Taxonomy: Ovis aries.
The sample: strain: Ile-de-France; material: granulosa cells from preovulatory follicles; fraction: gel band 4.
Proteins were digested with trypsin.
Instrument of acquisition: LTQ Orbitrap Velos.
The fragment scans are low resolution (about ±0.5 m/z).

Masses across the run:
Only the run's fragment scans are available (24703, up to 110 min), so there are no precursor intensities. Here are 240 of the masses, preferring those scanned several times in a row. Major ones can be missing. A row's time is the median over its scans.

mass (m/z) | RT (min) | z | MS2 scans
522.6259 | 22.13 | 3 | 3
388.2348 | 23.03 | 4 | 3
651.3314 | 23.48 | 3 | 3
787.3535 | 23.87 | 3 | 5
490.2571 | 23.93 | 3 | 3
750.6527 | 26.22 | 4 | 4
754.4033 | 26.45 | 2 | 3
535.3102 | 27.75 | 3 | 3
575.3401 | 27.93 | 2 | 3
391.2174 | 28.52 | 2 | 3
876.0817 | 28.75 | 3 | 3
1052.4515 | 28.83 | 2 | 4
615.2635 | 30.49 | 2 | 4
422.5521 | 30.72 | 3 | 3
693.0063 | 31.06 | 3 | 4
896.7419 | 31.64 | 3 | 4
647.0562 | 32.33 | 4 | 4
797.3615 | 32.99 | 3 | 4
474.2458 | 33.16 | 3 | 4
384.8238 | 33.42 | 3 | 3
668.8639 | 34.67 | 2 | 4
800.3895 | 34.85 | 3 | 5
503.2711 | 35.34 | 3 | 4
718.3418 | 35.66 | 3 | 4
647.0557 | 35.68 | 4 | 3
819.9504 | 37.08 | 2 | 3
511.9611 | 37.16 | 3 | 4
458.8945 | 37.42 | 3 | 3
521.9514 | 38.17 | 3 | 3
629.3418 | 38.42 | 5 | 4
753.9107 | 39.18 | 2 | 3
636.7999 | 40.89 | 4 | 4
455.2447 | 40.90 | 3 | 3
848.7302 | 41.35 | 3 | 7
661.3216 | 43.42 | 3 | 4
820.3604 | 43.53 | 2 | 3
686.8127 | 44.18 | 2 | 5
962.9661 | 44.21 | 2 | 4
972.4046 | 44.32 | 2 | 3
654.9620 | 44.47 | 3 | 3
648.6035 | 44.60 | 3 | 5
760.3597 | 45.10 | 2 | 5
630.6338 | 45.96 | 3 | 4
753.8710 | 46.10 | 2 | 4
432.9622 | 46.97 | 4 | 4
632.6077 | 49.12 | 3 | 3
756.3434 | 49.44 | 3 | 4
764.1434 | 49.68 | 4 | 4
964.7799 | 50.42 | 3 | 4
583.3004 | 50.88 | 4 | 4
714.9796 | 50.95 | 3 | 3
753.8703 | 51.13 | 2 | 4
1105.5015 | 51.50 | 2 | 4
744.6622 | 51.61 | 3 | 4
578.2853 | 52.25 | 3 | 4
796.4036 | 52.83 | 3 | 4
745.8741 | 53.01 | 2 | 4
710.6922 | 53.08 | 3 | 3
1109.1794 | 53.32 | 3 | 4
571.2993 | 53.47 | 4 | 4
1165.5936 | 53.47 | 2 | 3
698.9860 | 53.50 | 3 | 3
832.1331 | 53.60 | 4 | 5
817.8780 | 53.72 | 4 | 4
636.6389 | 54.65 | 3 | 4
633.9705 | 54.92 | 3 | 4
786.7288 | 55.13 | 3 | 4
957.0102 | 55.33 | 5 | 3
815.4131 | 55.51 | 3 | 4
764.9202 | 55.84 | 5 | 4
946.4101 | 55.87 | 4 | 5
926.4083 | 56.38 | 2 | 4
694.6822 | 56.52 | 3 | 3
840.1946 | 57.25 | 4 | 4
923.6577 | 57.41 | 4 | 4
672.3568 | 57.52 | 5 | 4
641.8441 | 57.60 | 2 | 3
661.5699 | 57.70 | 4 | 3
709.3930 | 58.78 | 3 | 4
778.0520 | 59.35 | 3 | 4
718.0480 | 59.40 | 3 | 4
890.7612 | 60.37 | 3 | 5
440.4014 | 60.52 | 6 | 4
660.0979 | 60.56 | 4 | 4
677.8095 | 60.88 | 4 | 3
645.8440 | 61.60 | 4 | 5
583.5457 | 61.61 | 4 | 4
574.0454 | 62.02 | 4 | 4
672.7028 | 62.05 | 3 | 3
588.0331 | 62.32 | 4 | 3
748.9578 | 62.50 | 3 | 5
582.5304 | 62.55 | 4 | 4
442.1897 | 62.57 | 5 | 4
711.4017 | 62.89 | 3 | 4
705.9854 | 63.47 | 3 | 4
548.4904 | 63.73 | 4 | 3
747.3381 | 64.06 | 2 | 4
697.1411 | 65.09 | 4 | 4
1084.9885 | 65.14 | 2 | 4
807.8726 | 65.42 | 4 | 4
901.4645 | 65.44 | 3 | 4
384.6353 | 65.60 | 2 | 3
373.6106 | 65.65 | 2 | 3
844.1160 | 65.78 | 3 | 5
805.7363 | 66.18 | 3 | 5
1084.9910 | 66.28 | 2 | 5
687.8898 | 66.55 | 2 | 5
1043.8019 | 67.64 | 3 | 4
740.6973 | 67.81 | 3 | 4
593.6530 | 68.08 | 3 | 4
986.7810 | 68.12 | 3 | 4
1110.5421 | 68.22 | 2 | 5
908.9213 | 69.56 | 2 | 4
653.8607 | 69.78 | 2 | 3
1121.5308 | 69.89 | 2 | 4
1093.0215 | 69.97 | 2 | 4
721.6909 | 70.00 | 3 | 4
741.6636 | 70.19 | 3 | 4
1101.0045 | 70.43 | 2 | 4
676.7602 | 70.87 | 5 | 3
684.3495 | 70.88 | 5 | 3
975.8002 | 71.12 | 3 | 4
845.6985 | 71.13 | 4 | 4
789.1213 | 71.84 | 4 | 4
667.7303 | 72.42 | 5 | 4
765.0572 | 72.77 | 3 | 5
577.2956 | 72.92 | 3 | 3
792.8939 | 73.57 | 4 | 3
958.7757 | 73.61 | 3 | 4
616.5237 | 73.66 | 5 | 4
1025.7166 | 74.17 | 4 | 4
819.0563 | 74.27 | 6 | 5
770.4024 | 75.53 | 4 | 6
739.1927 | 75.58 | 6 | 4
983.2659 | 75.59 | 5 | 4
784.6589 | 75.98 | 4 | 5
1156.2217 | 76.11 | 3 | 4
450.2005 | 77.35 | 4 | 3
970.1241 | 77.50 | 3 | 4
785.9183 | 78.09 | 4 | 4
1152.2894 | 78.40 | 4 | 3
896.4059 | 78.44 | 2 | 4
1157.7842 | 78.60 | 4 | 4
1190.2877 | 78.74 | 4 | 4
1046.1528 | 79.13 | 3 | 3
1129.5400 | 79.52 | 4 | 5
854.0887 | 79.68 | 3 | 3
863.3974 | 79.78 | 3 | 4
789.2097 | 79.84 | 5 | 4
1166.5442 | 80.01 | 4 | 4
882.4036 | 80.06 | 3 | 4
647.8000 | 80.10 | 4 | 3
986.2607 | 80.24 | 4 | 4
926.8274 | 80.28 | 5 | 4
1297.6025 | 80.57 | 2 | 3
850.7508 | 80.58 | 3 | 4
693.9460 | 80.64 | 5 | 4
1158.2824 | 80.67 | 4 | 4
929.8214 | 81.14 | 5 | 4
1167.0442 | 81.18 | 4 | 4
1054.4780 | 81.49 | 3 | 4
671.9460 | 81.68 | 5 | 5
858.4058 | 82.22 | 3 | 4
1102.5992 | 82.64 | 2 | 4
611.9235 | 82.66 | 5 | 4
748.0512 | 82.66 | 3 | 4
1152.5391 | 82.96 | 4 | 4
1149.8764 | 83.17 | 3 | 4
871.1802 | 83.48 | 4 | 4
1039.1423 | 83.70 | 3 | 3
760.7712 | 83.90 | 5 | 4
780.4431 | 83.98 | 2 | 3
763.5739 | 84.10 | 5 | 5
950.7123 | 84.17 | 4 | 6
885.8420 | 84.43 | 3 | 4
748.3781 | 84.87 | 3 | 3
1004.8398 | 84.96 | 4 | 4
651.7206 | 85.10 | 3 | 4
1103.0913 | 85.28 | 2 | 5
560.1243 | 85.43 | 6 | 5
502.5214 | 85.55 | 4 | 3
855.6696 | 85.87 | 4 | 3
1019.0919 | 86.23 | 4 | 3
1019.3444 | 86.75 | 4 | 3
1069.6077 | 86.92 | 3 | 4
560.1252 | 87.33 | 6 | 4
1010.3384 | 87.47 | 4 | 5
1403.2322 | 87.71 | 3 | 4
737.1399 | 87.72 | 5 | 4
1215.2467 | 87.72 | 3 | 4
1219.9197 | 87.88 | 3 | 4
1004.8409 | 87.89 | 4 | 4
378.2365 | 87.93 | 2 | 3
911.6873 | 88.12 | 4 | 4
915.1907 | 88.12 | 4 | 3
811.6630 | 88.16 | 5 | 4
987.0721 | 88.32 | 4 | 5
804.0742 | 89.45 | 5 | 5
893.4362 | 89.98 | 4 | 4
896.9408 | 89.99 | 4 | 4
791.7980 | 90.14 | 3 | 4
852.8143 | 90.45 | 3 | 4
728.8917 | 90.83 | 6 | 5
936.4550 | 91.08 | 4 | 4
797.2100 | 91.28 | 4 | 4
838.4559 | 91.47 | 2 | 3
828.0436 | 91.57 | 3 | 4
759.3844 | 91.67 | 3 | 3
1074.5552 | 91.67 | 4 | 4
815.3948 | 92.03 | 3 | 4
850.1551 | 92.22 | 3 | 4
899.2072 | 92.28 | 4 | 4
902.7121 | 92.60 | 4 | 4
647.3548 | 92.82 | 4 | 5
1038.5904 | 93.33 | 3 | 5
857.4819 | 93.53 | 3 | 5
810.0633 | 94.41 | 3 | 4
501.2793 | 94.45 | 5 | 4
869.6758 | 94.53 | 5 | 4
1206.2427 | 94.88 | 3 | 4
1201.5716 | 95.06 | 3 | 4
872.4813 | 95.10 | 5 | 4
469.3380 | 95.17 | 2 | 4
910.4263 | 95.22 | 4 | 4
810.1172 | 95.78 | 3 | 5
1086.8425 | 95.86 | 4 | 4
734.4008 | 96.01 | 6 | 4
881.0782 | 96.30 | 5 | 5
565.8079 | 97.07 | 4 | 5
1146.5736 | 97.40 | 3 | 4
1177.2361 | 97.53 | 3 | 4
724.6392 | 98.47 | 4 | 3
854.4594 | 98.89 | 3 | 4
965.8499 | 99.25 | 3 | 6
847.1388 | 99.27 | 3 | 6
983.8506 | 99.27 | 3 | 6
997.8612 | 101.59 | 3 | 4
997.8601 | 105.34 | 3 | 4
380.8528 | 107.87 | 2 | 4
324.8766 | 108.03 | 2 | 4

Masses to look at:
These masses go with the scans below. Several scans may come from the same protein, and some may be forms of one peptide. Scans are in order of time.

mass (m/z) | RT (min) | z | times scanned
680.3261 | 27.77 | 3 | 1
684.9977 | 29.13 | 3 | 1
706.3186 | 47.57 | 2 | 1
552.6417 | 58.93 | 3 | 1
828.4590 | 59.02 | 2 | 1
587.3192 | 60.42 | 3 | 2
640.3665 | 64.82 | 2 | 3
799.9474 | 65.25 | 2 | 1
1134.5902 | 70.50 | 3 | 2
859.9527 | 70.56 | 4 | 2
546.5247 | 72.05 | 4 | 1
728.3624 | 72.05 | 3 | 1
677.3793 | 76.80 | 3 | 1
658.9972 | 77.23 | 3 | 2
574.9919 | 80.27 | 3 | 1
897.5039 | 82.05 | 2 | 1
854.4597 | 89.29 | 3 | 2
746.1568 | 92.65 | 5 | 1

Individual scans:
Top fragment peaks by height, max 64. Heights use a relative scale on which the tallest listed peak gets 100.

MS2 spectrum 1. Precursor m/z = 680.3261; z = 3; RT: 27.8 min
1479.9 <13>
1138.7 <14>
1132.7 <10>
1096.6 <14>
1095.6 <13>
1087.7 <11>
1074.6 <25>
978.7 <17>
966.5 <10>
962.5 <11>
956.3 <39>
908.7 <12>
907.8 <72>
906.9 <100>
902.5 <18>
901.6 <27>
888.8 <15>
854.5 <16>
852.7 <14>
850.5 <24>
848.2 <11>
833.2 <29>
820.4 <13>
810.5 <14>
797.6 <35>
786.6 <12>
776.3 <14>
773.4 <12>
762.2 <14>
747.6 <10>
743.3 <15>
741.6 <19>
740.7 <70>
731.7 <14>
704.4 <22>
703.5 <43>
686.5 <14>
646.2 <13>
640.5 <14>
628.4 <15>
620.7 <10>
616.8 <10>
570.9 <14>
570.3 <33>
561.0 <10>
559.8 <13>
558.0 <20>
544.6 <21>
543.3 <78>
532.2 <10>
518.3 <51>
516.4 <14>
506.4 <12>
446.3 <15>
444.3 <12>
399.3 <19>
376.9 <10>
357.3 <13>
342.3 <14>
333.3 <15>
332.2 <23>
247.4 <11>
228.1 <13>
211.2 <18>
Annotation:
y3 +NAK 332.2
y5 +GE 518.3
y7 +GK 703.5
y8 +F 850.5
y10 +AG 978.7
y11 +C[Carbamidomethyl] 1138.7
y14 +PED 1479.9
y14++ 740.7
y15++ +N 797.6
y15+++ 532.2
y16++ +A 833.2
y17++ +F 906.9
y18++ +V 956.3
b2 +KV 228.1
b4 +FA 446.3
b7 +NPE 786.6
b8 +D 901.6
b10 +C[Carbamidomethyl]A 1132.7
b16++ 854.5
y4-NH3 444.3
y6-H2O 628.4
y7-NH3 686.5
b2-NH3 211.2
b3-H2O 357.3
b5-NH3 543.3
b6-NH3 640.5
b10-H2O++ 558.0
y11++ or b16+++ 570.3
y7 isotope 704.4
b8 isotope 902.5
Candidate: KVFANPEDC[Carbamidomethyl]AGFGKGENAK (prob. 99%)

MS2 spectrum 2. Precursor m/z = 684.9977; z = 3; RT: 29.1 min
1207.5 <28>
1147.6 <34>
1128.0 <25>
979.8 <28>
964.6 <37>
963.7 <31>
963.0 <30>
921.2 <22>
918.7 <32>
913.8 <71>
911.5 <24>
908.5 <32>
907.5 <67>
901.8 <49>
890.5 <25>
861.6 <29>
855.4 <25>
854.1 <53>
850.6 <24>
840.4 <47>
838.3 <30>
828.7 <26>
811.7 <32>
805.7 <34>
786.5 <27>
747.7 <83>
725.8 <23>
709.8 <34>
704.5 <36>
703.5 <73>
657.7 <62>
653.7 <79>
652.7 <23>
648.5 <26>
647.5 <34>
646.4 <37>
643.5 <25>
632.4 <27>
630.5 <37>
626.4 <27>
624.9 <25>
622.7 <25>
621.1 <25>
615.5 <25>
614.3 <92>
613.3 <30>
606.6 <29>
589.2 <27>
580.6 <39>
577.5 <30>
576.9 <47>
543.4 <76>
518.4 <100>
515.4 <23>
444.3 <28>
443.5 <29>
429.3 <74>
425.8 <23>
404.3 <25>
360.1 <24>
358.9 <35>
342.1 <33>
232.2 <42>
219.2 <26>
Relative to scan 1, this peptide measures about 14.01 Da heavier. The peaks in common include that scan's b7, y5, y7 and y8. Shifted by that mass, divided by the ion's charge: that scan's b16++ to 861.6, y14++ to 747.7, y17++ to 913.8, y18++ to 963.0.
Annotation:
y5 518.4
y6 +K 646.4
y7 +G 703.5
y8 +F 850.6
y8++ 425.8
y9 +G 907.5
y11++ +C[Propionamide]A 576.9
y14++ +PED 747.7
y17++ +FAN 913.8
y18++ +V 963.0
b6 657.7
b7 +E 786.5
b16++ 861.6
b17++ +N 918.7
y9-NH3 890.5
y9 isotope 908.5
Candidate: KVFANPEDC[Propionamide]AGFGKGENAK (prob. 75%)

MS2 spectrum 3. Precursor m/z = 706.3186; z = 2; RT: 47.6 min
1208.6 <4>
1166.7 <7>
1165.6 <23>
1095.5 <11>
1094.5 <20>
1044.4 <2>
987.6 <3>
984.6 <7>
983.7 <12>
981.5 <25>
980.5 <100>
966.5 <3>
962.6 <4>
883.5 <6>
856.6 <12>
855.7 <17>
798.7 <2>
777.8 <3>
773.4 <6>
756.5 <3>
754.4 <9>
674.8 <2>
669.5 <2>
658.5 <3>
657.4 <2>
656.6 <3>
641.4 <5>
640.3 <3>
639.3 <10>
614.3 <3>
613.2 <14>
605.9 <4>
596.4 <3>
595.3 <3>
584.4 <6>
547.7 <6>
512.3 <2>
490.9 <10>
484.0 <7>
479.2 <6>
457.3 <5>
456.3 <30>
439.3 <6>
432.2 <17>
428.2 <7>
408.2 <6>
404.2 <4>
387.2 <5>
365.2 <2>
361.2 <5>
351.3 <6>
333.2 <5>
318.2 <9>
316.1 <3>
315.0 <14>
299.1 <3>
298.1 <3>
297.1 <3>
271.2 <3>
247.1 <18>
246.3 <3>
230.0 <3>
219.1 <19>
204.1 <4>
Annotation:
y2 +GK 204.1
y3 +F 351.3
y4 +G 408.2
y5 +A 479.2
y6 +C[Carbamidomethyl] 639.3
y7 +D 754.4
y8 +E 883.5
y9 +P 980.5
y9++ 490.9
y10 +N 1094.5
y11 +A 1165.6
b2 +VF 247.1
b3 +A 318.2
b4 +N 432.2
b7 +PED 773.4
b11 1208.6
y3-H2O 333.2
b5-NH3 512.3
b10-NH3 1044.4
a2 219.1
a4 404.2
y9 isotope 981.5
y10 isotope 1095.5
y11 isotope 1166.7
Candidate: VFANPEDC[Carbamidomethyl]AGFGK (prob. 99%)

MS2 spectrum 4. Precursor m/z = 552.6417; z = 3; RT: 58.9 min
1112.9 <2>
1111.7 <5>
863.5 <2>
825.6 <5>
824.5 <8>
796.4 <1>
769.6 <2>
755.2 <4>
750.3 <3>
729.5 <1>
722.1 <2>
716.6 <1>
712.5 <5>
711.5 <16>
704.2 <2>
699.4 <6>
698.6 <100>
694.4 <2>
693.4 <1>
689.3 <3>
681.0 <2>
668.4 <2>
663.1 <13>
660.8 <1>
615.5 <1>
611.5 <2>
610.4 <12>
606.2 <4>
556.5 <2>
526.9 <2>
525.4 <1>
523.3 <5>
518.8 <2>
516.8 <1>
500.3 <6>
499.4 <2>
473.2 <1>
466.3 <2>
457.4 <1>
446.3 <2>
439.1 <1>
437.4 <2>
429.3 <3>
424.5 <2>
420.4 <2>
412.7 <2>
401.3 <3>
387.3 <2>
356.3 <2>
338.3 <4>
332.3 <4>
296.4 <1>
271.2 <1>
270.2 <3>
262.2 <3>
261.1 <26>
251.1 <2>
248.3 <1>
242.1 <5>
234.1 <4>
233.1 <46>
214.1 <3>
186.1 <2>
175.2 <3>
Annotation:
y1 +R 175.2
y2 +Y 338.3
y3 +K[Carbamidomethyl] 523.3
y4 +S 610.4
y5 +T 711.5
y6 +L 824.5
y9 +STV 1111.7
y10++ +V 606.2
y11++ +N 663.1
y12++ +A 698.6
y13++ +L 755.2
b2 +FL 261.1
b3 +A 332.3
b4 +N 446.3
b4-NH3 429.3
a2 233.1
y4 isotope 611.5
y5 isotope 712.5
y6 isotope 825.6
y9 isotope 1112.9
Candidate: FLANVSTVLTSK[Carbamidomethyl]YR (prob. 75%)

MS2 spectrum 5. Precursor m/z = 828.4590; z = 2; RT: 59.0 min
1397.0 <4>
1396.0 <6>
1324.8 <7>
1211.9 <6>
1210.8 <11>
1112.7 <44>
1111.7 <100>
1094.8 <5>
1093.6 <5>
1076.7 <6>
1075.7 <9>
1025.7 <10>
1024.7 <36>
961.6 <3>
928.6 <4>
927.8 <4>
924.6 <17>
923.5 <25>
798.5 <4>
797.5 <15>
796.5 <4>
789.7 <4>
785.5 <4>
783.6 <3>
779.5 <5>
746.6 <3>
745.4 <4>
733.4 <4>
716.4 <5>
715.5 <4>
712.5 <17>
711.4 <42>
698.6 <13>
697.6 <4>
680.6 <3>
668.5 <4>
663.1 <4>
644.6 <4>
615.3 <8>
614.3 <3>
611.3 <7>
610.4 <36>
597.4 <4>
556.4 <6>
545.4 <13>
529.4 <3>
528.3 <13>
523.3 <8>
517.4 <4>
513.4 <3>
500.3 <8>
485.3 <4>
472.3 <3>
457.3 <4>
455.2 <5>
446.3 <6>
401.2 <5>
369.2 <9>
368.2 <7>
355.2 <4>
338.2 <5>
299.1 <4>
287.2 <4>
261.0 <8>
Annotation:
y2 +YR 338.2
y3 +K[Carbamidomethyl] 523.3
y4 +S 610.4
y5 +T 711.4
y7 +VL 923.5
y8 +T 1024.7
y9 +S 1111.7
y9++ 556.4
y10 +V 1210.8
y11 +N 1324.8
y11++ 663.1
y12++ +A 698.6
b4 446.3
b5 +V 545.4
b7 +ST 733.4
y9-H2O 1093.6
b5-NH3 528.3
b6-H2O 614.3
b6-NH3 615.3
b7-H2O 715.5
b7-NH3 716.4
b9-NH3 928.6
a5 517.4
b5-NH3 isotope 529.4
y4 isotope 611.3
y5 isotope 712.5
y7 isotope 924.6
y8 isotope 1025.7
y9 isotope 1112.7
y10 isotope 1211.9
Candidate: FLANVSTVLTSK[Carbamidomethyl]YR (prob. 75%)

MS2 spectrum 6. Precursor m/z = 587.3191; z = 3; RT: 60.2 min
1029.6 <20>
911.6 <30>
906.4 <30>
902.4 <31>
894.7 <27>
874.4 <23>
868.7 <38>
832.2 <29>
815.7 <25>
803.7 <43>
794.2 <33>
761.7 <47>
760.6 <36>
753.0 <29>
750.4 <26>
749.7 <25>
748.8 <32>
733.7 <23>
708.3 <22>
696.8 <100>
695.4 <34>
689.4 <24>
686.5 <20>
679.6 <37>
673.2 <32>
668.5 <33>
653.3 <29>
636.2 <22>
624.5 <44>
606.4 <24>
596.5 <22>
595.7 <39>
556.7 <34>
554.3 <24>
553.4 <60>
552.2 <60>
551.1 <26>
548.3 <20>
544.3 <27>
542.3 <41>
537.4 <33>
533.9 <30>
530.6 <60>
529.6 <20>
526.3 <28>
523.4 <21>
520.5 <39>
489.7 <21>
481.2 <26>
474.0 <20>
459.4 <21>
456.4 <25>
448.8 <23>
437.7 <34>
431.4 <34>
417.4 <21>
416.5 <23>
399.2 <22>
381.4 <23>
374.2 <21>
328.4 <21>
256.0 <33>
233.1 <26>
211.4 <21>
Annotation:
y3 +KLR 416.5
y5 +AH 624.5
y6 +H 761.7
y6++ 381.4
y7 +L 874.4
y10++ +LSD 595.7
y11++ +D 653.3
y12++ +S 696.8
y13++ +L 753.0
y14++ +T 803.7
y15++ +G 832.2
b3 +PGT 256.0
b5 +LS 456.4
b13++ 673.2
y3-NH3 399.2
y5-H2O 606.4
Candidate: PGTLSDLSDLHAHKLR (prob. 99%)

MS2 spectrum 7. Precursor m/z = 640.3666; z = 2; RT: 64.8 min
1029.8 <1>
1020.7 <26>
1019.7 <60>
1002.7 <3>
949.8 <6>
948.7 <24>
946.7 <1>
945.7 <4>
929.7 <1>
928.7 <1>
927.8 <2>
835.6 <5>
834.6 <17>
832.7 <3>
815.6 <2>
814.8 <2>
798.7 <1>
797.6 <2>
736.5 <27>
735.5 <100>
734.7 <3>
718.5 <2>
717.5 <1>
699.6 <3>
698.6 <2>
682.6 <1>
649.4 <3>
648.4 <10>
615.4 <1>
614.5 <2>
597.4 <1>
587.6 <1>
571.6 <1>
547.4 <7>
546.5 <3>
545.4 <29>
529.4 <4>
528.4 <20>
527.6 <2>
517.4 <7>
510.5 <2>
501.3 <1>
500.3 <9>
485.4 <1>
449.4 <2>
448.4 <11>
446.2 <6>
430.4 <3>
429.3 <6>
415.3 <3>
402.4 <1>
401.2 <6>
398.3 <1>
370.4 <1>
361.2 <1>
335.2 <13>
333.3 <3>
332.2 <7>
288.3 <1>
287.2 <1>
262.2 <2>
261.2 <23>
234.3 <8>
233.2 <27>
Annotation:
y2 +SK 234.3
y3 +T 335.2
y4 +L 448.4
y5 +V 547.4
y6 +T 648.4
y7 +S 735.5
y8 +V 834.6
y9 +N 948.7
y10 +A 1019.7
y10++ 510.5
b2 +FL 261.2
b3 +A 332.2
b4 +N 446.2
b5 +V 545.4
b9 945.7
y10-NH3 1002.7
b4-NH3 429.3
b5-NH3 528.4
b8-NH3 815.6
a2 233.2
a5 517.4
y4 isotope 449.4
b5 isotope 546.5
y6 isotope 649.4
y7 isotope 736.5
y8 isotope 835.6
b9 isotope 946.7
y9 isotope 949.8
y10 isotope 1020.7
Candidate: FLANVSTVLTSK (prob. 99%)

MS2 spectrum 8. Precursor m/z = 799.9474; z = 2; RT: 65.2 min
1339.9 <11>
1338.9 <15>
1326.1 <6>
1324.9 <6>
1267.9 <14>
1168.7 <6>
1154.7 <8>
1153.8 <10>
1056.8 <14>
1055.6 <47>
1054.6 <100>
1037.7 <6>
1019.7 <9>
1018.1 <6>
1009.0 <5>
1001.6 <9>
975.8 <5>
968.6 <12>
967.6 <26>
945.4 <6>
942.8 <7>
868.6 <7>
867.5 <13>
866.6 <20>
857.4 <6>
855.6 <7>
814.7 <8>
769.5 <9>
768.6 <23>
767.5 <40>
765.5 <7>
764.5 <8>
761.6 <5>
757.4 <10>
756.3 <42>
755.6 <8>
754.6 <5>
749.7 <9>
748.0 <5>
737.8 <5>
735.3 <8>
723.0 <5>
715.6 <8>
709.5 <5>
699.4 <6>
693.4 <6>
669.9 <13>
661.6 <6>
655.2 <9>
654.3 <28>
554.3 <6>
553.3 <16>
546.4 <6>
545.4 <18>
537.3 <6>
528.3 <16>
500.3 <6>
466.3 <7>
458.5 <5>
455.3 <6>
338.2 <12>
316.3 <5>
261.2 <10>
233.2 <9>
Against scan 7, this peptide measures about 319.16 Da heavier. The peaks in common include that scan's b2 and b5. Moved by the same mass: that scan's y2 to 553.3 (y4 here), y3 to 654.3 (y5 here), y4 to 767.5 (y6 here), y5 to 866.6 (y7 here), y6 to 967.6 (y8 here).
Annotation:
y2 +YR 338.2
y3 +K 466.3
y4 +S 553.3
y5 +T 654.3
y6 +L 767.5
y7 +V 866.6
y8 +T 967.6
y9 +S 1054.6
y10 +V 1153.8
y11 +N 1267.9
y12 +A 1338.9
y12++ 669.9
b2 +FL 261.2
b5 +ANV 545.4
b5-NH3 528.3
a2 233.2
b5 isotope 546.4
y4 isotope 554.3
y5 isotope 655.2
y6 isotope 768.6
y7 isotope 867.5
y8 isotope 968.6
y9 isotope 1055.6
y10 isotope 1154.7
y12 isotope 1339.9
Candidate: FLANVSTVLTSKYR (prob. 99%)

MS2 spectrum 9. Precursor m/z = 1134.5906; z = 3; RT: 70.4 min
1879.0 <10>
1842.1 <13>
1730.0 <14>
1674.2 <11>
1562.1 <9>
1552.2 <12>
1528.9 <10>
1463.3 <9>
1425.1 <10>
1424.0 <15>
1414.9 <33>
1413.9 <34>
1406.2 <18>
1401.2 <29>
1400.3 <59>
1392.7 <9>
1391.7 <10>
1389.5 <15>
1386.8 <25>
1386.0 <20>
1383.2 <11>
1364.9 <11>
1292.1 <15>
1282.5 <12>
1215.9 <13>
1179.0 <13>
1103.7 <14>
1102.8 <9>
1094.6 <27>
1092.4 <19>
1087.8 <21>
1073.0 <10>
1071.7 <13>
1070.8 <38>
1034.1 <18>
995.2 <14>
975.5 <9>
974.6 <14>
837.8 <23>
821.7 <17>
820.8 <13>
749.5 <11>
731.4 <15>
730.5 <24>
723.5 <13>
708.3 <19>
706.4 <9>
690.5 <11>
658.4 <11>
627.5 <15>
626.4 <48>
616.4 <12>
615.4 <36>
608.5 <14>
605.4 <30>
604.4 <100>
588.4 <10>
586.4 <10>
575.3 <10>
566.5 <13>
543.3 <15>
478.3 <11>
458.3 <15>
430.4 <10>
Annotation:
y5 604.4
y8 +RVD 974.6
y9 +L 1087.8
y10 +K 1215.9
y10++ 608.5
y12 +AH 1424.0
y14 +LH 1674.2
y14++ 837.8
y16+++ +SD 626.4
y17++ +L 995.2
y22+++ 821.7
b5 478.3
b6 +D[Cation:Na] 615.4
b7 +D 730.5
b14 1413.9
b18 1842.1
y5-H2O 586.4
y9-NH3 1070.8
y5 isotope 605.4
b6 isotope 616.4
b7 isotope 731.4
y8 isotope 975.5
y9-NH3 isotope 1071.7
b14 isotope 1414.9
y12 isotope 1425.1
Candidate: AVGHLDDLPGTLSDLSDLHAHKLRVDPVNFK plus a sodium ion in place of a proton (+21.982 Da), site not determined (prob. 40%)

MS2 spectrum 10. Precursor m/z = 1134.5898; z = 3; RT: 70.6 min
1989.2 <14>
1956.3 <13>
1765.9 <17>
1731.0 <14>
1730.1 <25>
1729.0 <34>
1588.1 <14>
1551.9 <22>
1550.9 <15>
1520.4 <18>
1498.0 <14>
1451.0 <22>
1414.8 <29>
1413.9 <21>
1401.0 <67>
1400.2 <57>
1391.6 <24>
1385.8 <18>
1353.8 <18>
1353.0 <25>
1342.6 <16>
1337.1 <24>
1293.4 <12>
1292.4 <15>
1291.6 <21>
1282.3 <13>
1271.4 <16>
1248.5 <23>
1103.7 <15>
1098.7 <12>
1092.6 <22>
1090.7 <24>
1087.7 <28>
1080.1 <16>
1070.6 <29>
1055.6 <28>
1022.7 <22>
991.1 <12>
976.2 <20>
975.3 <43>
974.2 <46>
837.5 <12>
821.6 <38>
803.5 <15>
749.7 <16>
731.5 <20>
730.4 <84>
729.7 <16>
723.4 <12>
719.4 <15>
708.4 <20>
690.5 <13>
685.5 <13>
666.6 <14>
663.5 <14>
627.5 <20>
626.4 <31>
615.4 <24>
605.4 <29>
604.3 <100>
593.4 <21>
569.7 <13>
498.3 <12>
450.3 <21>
Annotation:
y5 604.3
y6 +D 719.4
y9 +LRV 1087.7
y11 +HK 1353.0
y14++ +LHA 837.5
y16+++ +SD 626.4
y17 +L 1989.2
y23++ 1291.6
y28++ 1588.1
b6 593.4
b7 +D 708.4
b8 +L 821.6
b14 1413.9
b17 +LSD 1729.0
b25++ 1342.6
b26++ +D 1400.2
b28++ +PV 1498.0
y9-NH3 1070.6
y23-H2O++ 1282.3
b7-H2O 690.5
b8-H2O 803.5
a14 1385.8
y5 isotope 605.4
y11 isotope 1353.8
b17 isotope 1730.1
Candidate: AVGHLDDLPGTLSDLSDLHAHKLRVDPVNFK with a sodium ion in place of a proton (+21.982 Da) (unlocalised) (prob. 40%)

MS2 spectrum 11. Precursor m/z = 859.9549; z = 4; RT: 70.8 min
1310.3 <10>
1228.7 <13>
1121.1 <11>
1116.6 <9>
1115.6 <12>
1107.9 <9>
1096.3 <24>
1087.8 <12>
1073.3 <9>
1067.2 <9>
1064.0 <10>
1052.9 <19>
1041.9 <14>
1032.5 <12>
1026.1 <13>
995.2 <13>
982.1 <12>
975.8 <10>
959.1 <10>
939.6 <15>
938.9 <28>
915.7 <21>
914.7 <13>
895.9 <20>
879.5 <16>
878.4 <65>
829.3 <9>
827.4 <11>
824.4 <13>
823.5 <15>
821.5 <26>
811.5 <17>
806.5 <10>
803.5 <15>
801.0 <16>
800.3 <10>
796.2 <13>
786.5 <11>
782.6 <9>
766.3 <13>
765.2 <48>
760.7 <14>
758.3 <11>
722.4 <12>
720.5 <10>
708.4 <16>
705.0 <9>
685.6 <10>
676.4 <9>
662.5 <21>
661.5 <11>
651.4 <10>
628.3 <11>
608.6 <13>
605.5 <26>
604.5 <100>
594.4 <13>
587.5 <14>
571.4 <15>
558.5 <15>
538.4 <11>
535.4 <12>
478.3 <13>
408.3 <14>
Annotation:
y3 +NFK 408.3
y5 +PV 604.5
y10++ 608.6
y17++ 995.2
y18++ +D 1052.9
y19++ +S 1096.3
b5 535.4
b7 +DD 765.2
b8 +L 878.4
b10 +PG 1032.5
b24++ 1310.3
b11-H2O 1115.6
b12-H2O 1228.7
y16++ or b18++ 938.9
y9 or y19-NH3++ 1087.8
y5 isotope 605.5
b7 isotope 766.3
b8 isotope 879.5
b11-H2O isotope 1116.6
Candidate: [Carbamidomethyl]-AVGHLDDLPGTLSDLSDLHAHKLRVDPVNFK (prob. 45%) / AVGH[Carbamidomethyl]LDDLPGTLSDLSDLHAHKLRVDPVNFK (prob. 15%)
The site of the modification is ambiguous.

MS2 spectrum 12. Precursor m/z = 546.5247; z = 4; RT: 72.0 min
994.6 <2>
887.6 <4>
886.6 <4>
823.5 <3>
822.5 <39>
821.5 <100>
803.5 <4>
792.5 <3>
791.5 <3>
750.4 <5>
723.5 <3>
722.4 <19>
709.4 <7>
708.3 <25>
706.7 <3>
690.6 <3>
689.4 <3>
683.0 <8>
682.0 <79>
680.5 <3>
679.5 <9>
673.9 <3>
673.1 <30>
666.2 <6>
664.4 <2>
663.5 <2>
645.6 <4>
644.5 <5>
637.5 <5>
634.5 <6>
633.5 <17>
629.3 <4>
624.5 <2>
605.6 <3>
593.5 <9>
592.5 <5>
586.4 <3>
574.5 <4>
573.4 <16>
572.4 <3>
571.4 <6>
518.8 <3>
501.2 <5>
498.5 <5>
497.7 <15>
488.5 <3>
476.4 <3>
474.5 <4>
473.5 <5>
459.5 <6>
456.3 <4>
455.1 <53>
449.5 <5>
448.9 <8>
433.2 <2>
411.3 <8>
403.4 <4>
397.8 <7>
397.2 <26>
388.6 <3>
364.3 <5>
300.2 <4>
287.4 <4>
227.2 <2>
Annotation:
y2 +AH 227.2
y3 +H 364.3
y5 +DL 592.5
y6 +S 679.5
y7++ +L 397.2
y9 +SD 994.6
y9++ 497.7
y12++ +GTL 633.5
y13++ +P 682.0
y13+++ 455.1
b6 593.5
b7 +D 708.3
b8 +L 821.5
y13-H2O++ 673.1
b8-H2O 803.5
y6 isotope 680.5
b7 isotope 709.4
b8 isotope 822.5
Candidate: AVGHLDDLPGTLSDLSDLHAH (prob. 99%)

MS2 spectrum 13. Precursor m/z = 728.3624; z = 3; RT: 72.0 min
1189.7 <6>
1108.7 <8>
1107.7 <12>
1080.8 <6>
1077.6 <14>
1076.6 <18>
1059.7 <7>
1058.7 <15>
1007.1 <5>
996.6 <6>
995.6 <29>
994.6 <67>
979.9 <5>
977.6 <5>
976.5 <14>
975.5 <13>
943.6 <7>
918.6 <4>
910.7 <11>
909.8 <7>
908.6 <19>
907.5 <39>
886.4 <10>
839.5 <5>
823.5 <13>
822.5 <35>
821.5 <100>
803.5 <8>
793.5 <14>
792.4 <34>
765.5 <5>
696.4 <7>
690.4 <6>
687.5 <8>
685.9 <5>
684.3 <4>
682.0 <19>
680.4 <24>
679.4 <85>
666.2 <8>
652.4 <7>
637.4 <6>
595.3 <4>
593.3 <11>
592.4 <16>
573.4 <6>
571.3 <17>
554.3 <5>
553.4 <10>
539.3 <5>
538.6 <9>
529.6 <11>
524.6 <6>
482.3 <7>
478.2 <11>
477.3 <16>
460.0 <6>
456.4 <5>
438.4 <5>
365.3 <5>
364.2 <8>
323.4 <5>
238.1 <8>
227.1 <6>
Same neutral mass as scan 12, in a different charge state and at about the same time. The peaks in common include that scan's b8, y2, y3, y5, y6, y9 and y13++.
Annotation:
y2 +AH 227.1
y3 +H 364.2
y4 +L 477.3
y5 +D 592.4
y6 +S 679.4
y7 +L 792.4
y8 +D 907.5
y9 +S 994.6
y13++ 682.0
y19++ 1007.1
b4 365.3
b8 821.5
b9 +P 918.6
b9++ 460.0
b10 +G 975.5
b11 +T 1076.6
b11++ 538.6
b12 +L 1189.7
b12++ 595.3
b14++ +SD 696.4
b18++ 910.7
y9-H2O 976.5
b7-H2O 690.4
b8-H2O 803.5
b11-H2O 1058.7
b14-H2O++ 687.5
b8 isotope 822.5
y8 isotope 908.6
y9-H2O isotope 977.6
y9 isotope 995.6
b11-H2O isotope 1059.7
b11 isotope 1077.6
Candidate: AVGHLDDLPGTLSDLSDLHAH (prob. 99%)

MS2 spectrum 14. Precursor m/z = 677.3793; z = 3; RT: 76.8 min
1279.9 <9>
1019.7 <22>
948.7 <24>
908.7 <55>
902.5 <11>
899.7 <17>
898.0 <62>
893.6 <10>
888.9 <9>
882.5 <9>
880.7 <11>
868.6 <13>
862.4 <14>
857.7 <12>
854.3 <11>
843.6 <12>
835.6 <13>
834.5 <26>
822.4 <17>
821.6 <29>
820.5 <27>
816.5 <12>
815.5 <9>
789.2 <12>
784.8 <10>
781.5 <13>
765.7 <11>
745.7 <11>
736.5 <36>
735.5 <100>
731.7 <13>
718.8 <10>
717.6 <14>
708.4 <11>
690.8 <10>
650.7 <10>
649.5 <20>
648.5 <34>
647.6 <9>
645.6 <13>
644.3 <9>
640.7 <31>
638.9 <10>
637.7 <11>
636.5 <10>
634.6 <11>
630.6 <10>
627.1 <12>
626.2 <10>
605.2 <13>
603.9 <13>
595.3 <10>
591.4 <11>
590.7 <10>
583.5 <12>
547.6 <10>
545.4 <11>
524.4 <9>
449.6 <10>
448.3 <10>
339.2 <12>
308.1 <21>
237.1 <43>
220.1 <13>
Compared with scan 7, the neutral mass is about 750.40 Da heavier. Shared peaks include scan 7's y4, y6, y7, y8, y9 and y10.
Annotation:
y4 448.3
y6 +TV 648.5
y7 +S 735.5
y8 +V 834.5
y9 +N 948.7
y10 +A 1019.7
y12 +FL 1279.9
y12++ 640.7
y16++ 862.4
y17++ +A 898.0
b2 +VH 237.1
b3 +A 308.1
y7-H2O 717.6
y8-H2O 816.5
y7 isotope 736.5
y8 isotope 835.6
Candidate: VHASLDKFLANVSTVLTSK (prob. 99%)

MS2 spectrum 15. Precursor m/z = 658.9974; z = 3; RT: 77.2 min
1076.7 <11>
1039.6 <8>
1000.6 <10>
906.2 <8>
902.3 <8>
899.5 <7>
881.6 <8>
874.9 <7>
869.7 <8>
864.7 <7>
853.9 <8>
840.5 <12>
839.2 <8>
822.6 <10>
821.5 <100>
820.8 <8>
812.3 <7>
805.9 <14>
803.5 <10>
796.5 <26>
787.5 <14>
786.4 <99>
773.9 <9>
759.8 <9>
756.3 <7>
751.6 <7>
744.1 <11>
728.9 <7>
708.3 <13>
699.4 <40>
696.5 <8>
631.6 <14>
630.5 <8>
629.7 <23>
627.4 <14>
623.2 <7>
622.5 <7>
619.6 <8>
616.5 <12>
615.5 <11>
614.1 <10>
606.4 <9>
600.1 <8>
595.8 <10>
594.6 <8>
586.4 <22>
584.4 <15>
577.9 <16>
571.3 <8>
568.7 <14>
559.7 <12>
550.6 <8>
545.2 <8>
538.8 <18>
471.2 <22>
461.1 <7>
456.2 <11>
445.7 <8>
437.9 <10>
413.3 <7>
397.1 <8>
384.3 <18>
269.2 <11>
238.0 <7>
Compared with scan 13, the neutral mass is about 208.09 Da lighter. Recurring here: that scan's b8, b11++ and b14++. Shifted by that mass: scan 13's y4 to 269.2 (y2 here), y5 to 384.3 (y3 here), y6 to 471.2 (y4 here), y7 to 584.4 (y5 here), y8 to 699.4 (y6 here).
Annotation:
y2 +LH 269.2
y3 +D 384.3
y4 +S 471.2
y5 +L 584.4
y6 +D 699.4
y7 +S 786.4
y8 +L 899.5
y9 +T 1000.6
y11++ +PG 577.9
y15++ 805.9
b7 708.3
b8 +L 821.5
b11++ +PGT 538.8
b14++ +LSD 696.5
b16++ +LS 796.5
b17++ +D 853.9
y8-H2O 881.6
y10-H2O 1039.6
b8-H2O 803.5
b12-H2O++ 586.4
b15-H2O++ 744.1
y7 isotope 787.5
b8 isotope 822.6
Candidate: AVGHLDDLPGTLSDLSDLH (prob. 99%)

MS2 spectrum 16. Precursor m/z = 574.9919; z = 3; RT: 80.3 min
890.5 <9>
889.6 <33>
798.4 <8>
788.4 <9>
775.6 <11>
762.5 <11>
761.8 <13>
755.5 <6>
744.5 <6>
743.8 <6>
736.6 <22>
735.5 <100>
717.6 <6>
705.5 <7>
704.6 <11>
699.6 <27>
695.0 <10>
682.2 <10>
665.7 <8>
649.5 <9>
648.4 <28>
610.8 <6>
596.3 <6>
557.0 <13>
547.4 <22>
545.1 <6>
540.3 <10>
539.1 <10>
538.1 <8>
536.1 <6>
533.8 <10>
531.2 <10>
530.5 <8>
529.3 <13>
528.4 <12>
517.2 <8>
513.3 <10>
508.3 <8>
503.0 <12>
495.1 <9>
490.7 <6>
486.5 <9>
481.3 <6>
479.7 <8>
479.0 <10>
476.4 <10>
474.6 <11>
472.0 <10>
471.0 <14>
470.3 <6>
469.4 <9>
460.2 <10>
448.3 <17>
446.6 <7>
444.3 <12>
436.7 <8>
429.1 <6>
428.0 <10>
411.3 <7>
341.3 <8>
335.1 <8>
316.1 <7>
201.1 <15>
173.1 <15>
Relative to scan 14, the neutral mass is about 307.16 Da lighter. The peaks in common include that scan's y4, y6 and y7.
Annotation:
y3 +TSK 335.1
y4 +L 448.3
y5 +V 547.4
y6 +T 648.4
y7 +S 735.5
y14++ 761.8
b2 +SL 201.1
b3 +D 316.1
b4 +K 444.3
b7 +FLA 775.6
b8 +N 889.6
b9++ +V 495.1
b13++ 695.0
y7-H2O 717.6
y5-H2O or b10-H2O++ 529.3
y13++ or b6 704.6
y6 isotope 649.5
y7 isotope 736.6
b8 isotope 890.5
Candidate: SLDKFLANVSTVLTSK (prob. 99%)

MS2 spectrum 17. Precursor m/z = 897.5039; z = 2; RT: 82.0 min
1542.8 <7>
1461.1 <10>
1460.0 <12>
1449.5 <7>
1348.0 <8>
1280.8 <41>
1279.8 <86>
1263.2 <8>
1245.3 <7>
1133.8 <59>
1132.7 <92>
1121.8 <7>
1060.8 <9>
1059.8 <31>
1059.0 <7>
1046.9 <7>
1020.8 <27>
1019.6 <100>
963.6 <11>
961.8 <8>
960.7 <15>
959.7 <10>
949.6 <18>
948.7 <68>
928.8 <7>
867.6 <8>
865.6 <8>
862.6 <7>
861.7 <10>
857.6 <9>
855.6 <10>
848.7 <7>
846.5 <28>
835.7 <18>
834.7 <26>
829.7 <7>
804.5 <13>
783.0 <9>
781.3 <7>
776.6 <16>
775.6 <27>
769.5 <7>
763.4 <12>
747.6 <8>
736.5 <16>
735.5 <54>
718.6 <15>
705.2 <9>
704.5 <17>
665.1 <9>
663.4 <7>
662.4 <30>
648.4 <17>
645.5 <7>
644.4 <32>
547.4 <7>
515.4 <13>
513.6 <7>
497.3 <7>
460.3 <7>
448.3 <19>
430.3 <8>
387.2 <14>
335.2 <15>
Compared with scan 16, this peptide measures about 71.04 Da heavier. Recurring here: scan 16's y3, y4, y5, y6 and y7. Moved by the same mass: that scan's b3 to 387.2 (b4 here), b4 to 515.4 (b5 here), b7 to 846.5 (b8 here), b8 to 960.7 (b9 here).
Annotation:
y3 +TSK 335.2
y4 +L 448.3
y5 +V 547.4
y6 +T 648.4
y7 +S 735.5
y8 +V 834.7
y9 +N 948.7
y10 +A 1019.6
y11 +L 1132.7
y12 +F 1279.8
y13++ +K 704.5
b4 387.2
b5 +K 515.4
b6 +F 662.4
b7 +L 775.6
b8 +A 846.5
b9 +N 960.7
b10 +V 1059.8
b14 1460.0
y4-H2O 430.3
y7-NH3 718.6
b5-H2O 497.3
b6-H2O 644.4
a7 747.6
b6 isotope 663.4
y7 isotope 736.5
b7 isotope 776.6
y8 isotope 835.7
y9 isotope 949.6
b9 isotope 961.8
y10 isotope 1020.8
b10 isotope 1060.8
y11 isotope 1133.8
y12 isotope 1280.8
b14 isotope 1461.1
Candidate: ASLDKFLANVSTVLTSK (prob. 99%)

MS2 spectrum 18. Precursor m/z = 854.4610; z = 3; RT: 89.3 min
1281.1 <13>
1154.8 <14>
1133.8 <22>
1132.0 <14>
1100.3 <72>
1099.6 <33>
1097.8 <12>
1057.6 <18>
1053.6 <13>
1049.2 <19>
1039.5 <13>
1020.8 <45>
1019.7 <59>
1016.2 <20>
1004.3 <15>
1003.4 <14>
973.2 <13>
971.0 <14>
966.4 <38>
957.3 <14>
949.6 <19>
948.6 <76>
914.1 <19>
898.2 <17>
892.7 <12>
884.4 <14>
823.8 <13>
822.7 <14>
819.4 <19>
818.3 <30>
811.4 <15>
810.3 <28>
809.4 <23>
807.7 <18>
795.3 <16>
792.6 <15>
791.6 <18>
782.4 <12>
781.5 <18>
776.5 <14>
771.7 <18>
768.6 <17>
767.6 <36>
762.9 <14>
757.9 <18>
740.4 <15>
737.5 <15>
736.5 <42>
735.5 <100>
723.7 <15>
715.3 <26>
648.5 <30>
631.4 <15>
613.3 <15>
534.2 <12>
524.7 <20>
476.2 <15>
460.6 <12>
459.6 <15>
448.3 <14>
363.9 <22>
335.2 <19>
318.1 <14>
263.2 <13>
Relative to scan 14, this peptide measures about 531.25 Da heavier. Shared peaks include that scan's y4, y6, y7, y9 and y10.
Annotation:
y3 +TSK 335.2
y4 +L 448.3
y6 +TV 648.5
y7 +S 735.5
y9 +NV 948.6
y10 +A 1019.7
y15++ 818.3
y18++ +HAS 966.4
y21++ +PAV 1099.6
y22+++ +T 767.6
b2 +DF 263.2
b6 631.4
b10 1039.5
b15++ 807.7
b17++ +NV 914.1
b20++ +STV 1057.6
a7 740.4
y7 isotope 736.5
y9 isotope 949.6
y10 isotope 1020.8
Candidate: DFTPAVHASLDKFLANVSTVLTSK (prob. 99%)

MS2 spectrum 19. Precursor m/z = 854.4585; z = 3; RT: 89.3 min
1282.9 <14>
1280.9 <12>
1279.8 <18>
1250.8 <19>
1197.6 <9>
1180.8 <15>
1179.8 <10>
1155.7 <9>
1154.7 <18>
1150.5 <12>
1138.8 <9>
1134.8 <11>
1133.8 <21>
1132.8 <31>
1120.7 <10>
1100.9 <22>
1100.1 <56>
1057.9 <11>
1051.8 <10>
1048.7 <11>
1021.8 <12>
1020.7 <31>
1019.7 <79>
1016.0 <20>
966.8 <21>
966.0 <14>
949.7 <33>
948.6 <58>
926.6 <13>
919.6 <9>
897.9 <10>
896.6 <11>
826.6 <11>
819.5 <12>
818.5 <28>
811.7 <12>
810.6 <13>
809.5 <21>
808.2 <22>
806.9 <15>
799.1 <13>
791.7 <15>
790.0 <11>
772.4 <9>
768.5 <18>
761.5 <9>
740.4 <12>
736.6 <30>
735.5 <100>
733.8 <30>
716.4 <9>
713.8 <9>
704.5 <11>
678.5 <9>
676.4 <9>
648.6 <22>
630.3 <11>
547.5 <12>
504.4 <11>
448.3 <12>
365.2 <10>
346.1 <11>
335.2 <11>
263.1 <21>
Same precursor as scan 18 and at about the same time. The peaks in common include scan 18's y4, y6, y7, y9, y10, y15++, y18++ and y21++.
Annotation:
y3 +TSK 335.2
y4 +L 448.3
y5 +V 547.5
y6 +T 648.6
y7 +S 735.5
y9 +NV 948.6
y10 +A 1019.7
y11 +L 1132.8
y12 +F 1279.8
y13++ +K 704.5
y15++ +LD 818.5
y17++ +AS 897.9
y18++ +H 966.0
y19++ +V 1016.0
y21++ +PA 1100.1
y21+++ 733.8
y22++ +T 1150.5
b2 +DF 263.1
b7 768.5
b9 +AS 926.6
b11 +LD 1154.7
b12 +K 1282.9
b14++ +FL 772.4
b20++ 1057.9
b20-H2O++ 1048.7
y7 isotope 736.6
y9 isotope 949.7
y10 isotope 1020.7
y11 isotope 1133.8
b11 isotope 1155.7
y12 isotope 1280.9
Candidate: DFTPAVHASLDKFLANVSTVLTSK (prob. 99%)

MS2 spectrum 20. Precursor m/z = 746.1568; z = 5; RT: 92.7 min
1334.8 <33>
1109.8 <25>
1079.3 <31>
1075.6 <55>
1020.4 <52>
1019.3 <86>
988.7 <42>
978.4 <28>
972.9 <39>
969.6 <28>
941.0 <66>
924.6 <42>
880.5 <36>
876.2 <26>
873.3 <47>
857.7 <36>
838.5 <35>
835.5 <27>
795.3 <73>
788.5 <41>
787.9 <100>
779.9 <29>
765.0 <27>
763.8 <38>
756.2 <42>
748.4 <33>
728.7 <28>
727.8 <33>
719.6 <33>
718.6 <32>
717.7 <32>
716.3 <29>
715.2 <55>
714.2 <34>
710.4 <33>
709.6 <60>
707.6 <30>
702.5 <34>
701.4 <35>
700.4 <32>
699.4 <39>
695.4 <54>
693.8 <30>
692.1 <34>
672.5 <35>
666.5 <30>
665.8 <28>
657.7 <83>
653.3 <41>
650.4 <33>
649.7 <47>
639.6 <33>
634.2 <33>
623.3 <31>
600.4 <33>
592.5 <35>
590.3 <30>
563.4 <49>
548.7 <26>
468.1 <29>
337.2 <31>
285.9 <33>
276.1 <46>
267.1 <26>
Annotation: -
Candidate: unidentified

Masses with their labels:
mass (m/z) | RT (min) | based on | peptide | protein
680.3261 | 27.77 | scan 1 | KVFANPEDC[Carbamidomethyl]AGFGKGENAK | MGST1
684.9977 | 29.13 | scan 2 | KVFANPEDC[Propionamide]AGFGKGENAK (uncertain) | MGST1, if the peptide is right
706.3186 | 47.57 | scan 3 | VFANPEDC[Carbamidomethyl]AGFGK | MGST1
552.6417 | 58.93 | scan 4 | FLANVSTVLTSK[Carbamidomethyl]YR (uncertain) | Hemoglobin subunit alpha-1/2 (P68240) (or a close relative), if the peptide is right
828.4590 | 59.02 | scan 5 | FLANVSTVLTSK[Carbamidomethyl]YR (uncertain) | Hemoglobin subunit alpha-1/2 (P68240) (or a close relative), if the peptide is right
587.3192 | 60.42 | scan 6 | PGTLSDLSDLHAHKLR | Hemoglobin subunit alpha-1/2 (P68240) (or a close relative)
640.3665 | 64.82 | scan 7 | FLANVSTVLTSK | Hemoglobin subunit alpha-1/2 (P68240) (or a close relative)
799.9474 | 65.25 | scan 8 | FLANVSTVLTSKYR | Hemoglobin subunit alpha-1/2 (P68240) (or a close relative)
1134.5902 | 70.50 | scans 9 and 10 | AVGHLDDLPGTLSDLSDLHAHKLRVDPVNFK plus a sodium ion in place of a proton (+21.982 Da), site not determined (only a guess) | Hemoglobin subunit alpha-1/2 (P68240) (or a close relative), if the peptide is right
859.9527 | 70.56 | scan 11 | [Carbamidomethyl]-AVGHLDDLPGTLSDLSDLHAHKLRVDPVNFK (only a guess) | Hemoglobin subunit alpha-1/2 (P68240) (or a close relative), if the peptide is right
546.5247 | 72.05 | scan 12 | AVGHLDDLPGTLSDLSDLHAH | Hemoglobin subunit alpha-1/2 (P68240) (or a close relative)
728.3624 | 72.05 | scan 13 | AVGHLDDLPGTLSDLSDLHAH | Hemoglobin subunit alpha-1/2 (P68240) (or a close relative)
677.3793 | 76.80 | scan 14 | VHASLDKFLANVSTVLTSK | Hemoglobin subunit alpha-1/2 (P68240) (or a close relative)
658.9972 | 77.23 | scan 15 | AVGHLDDLPGTLSDLSDLH | Hemoglobin subunit alpha-1/2 (P68240) (or a close relative)
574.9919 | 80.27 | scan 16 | SLDKFLANVSTVLTSK | Hemoglobin subunit alpha-1/2 (P68240) (or a close relative)
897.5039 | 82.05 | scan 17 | ASLDKFLANVSTVLTSK | Hemoglobin subunit alpha-1/2 (P68240) (or a close relative)
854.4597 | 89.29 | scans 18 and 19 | DFTPAVHASLDKFLANVSTVLTSK | Hemoglobin subunit alpha-1/2 (P68240) (or a close relative)
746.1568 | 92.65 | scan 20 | unknown | -

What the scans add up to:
- Scans 1 and 3: 2 peptides of Microsomal glutathione S-transferase 1 (MGST1, A0AC11CVF4). These scans cover residues 65-83 of its 178 residues. Scan 2 may belong here too.
- Scans 6, 7, 8, 12, 13, 14, 15, 16, 17, 18 and 19: 9 peptides of Hemoglobin subunit alpha-1/2 (P68240). These scans cover residues 70-93 and 117-142 of its 142 residues. Scans 4, 5, 9, 10 and 11 may belong here too.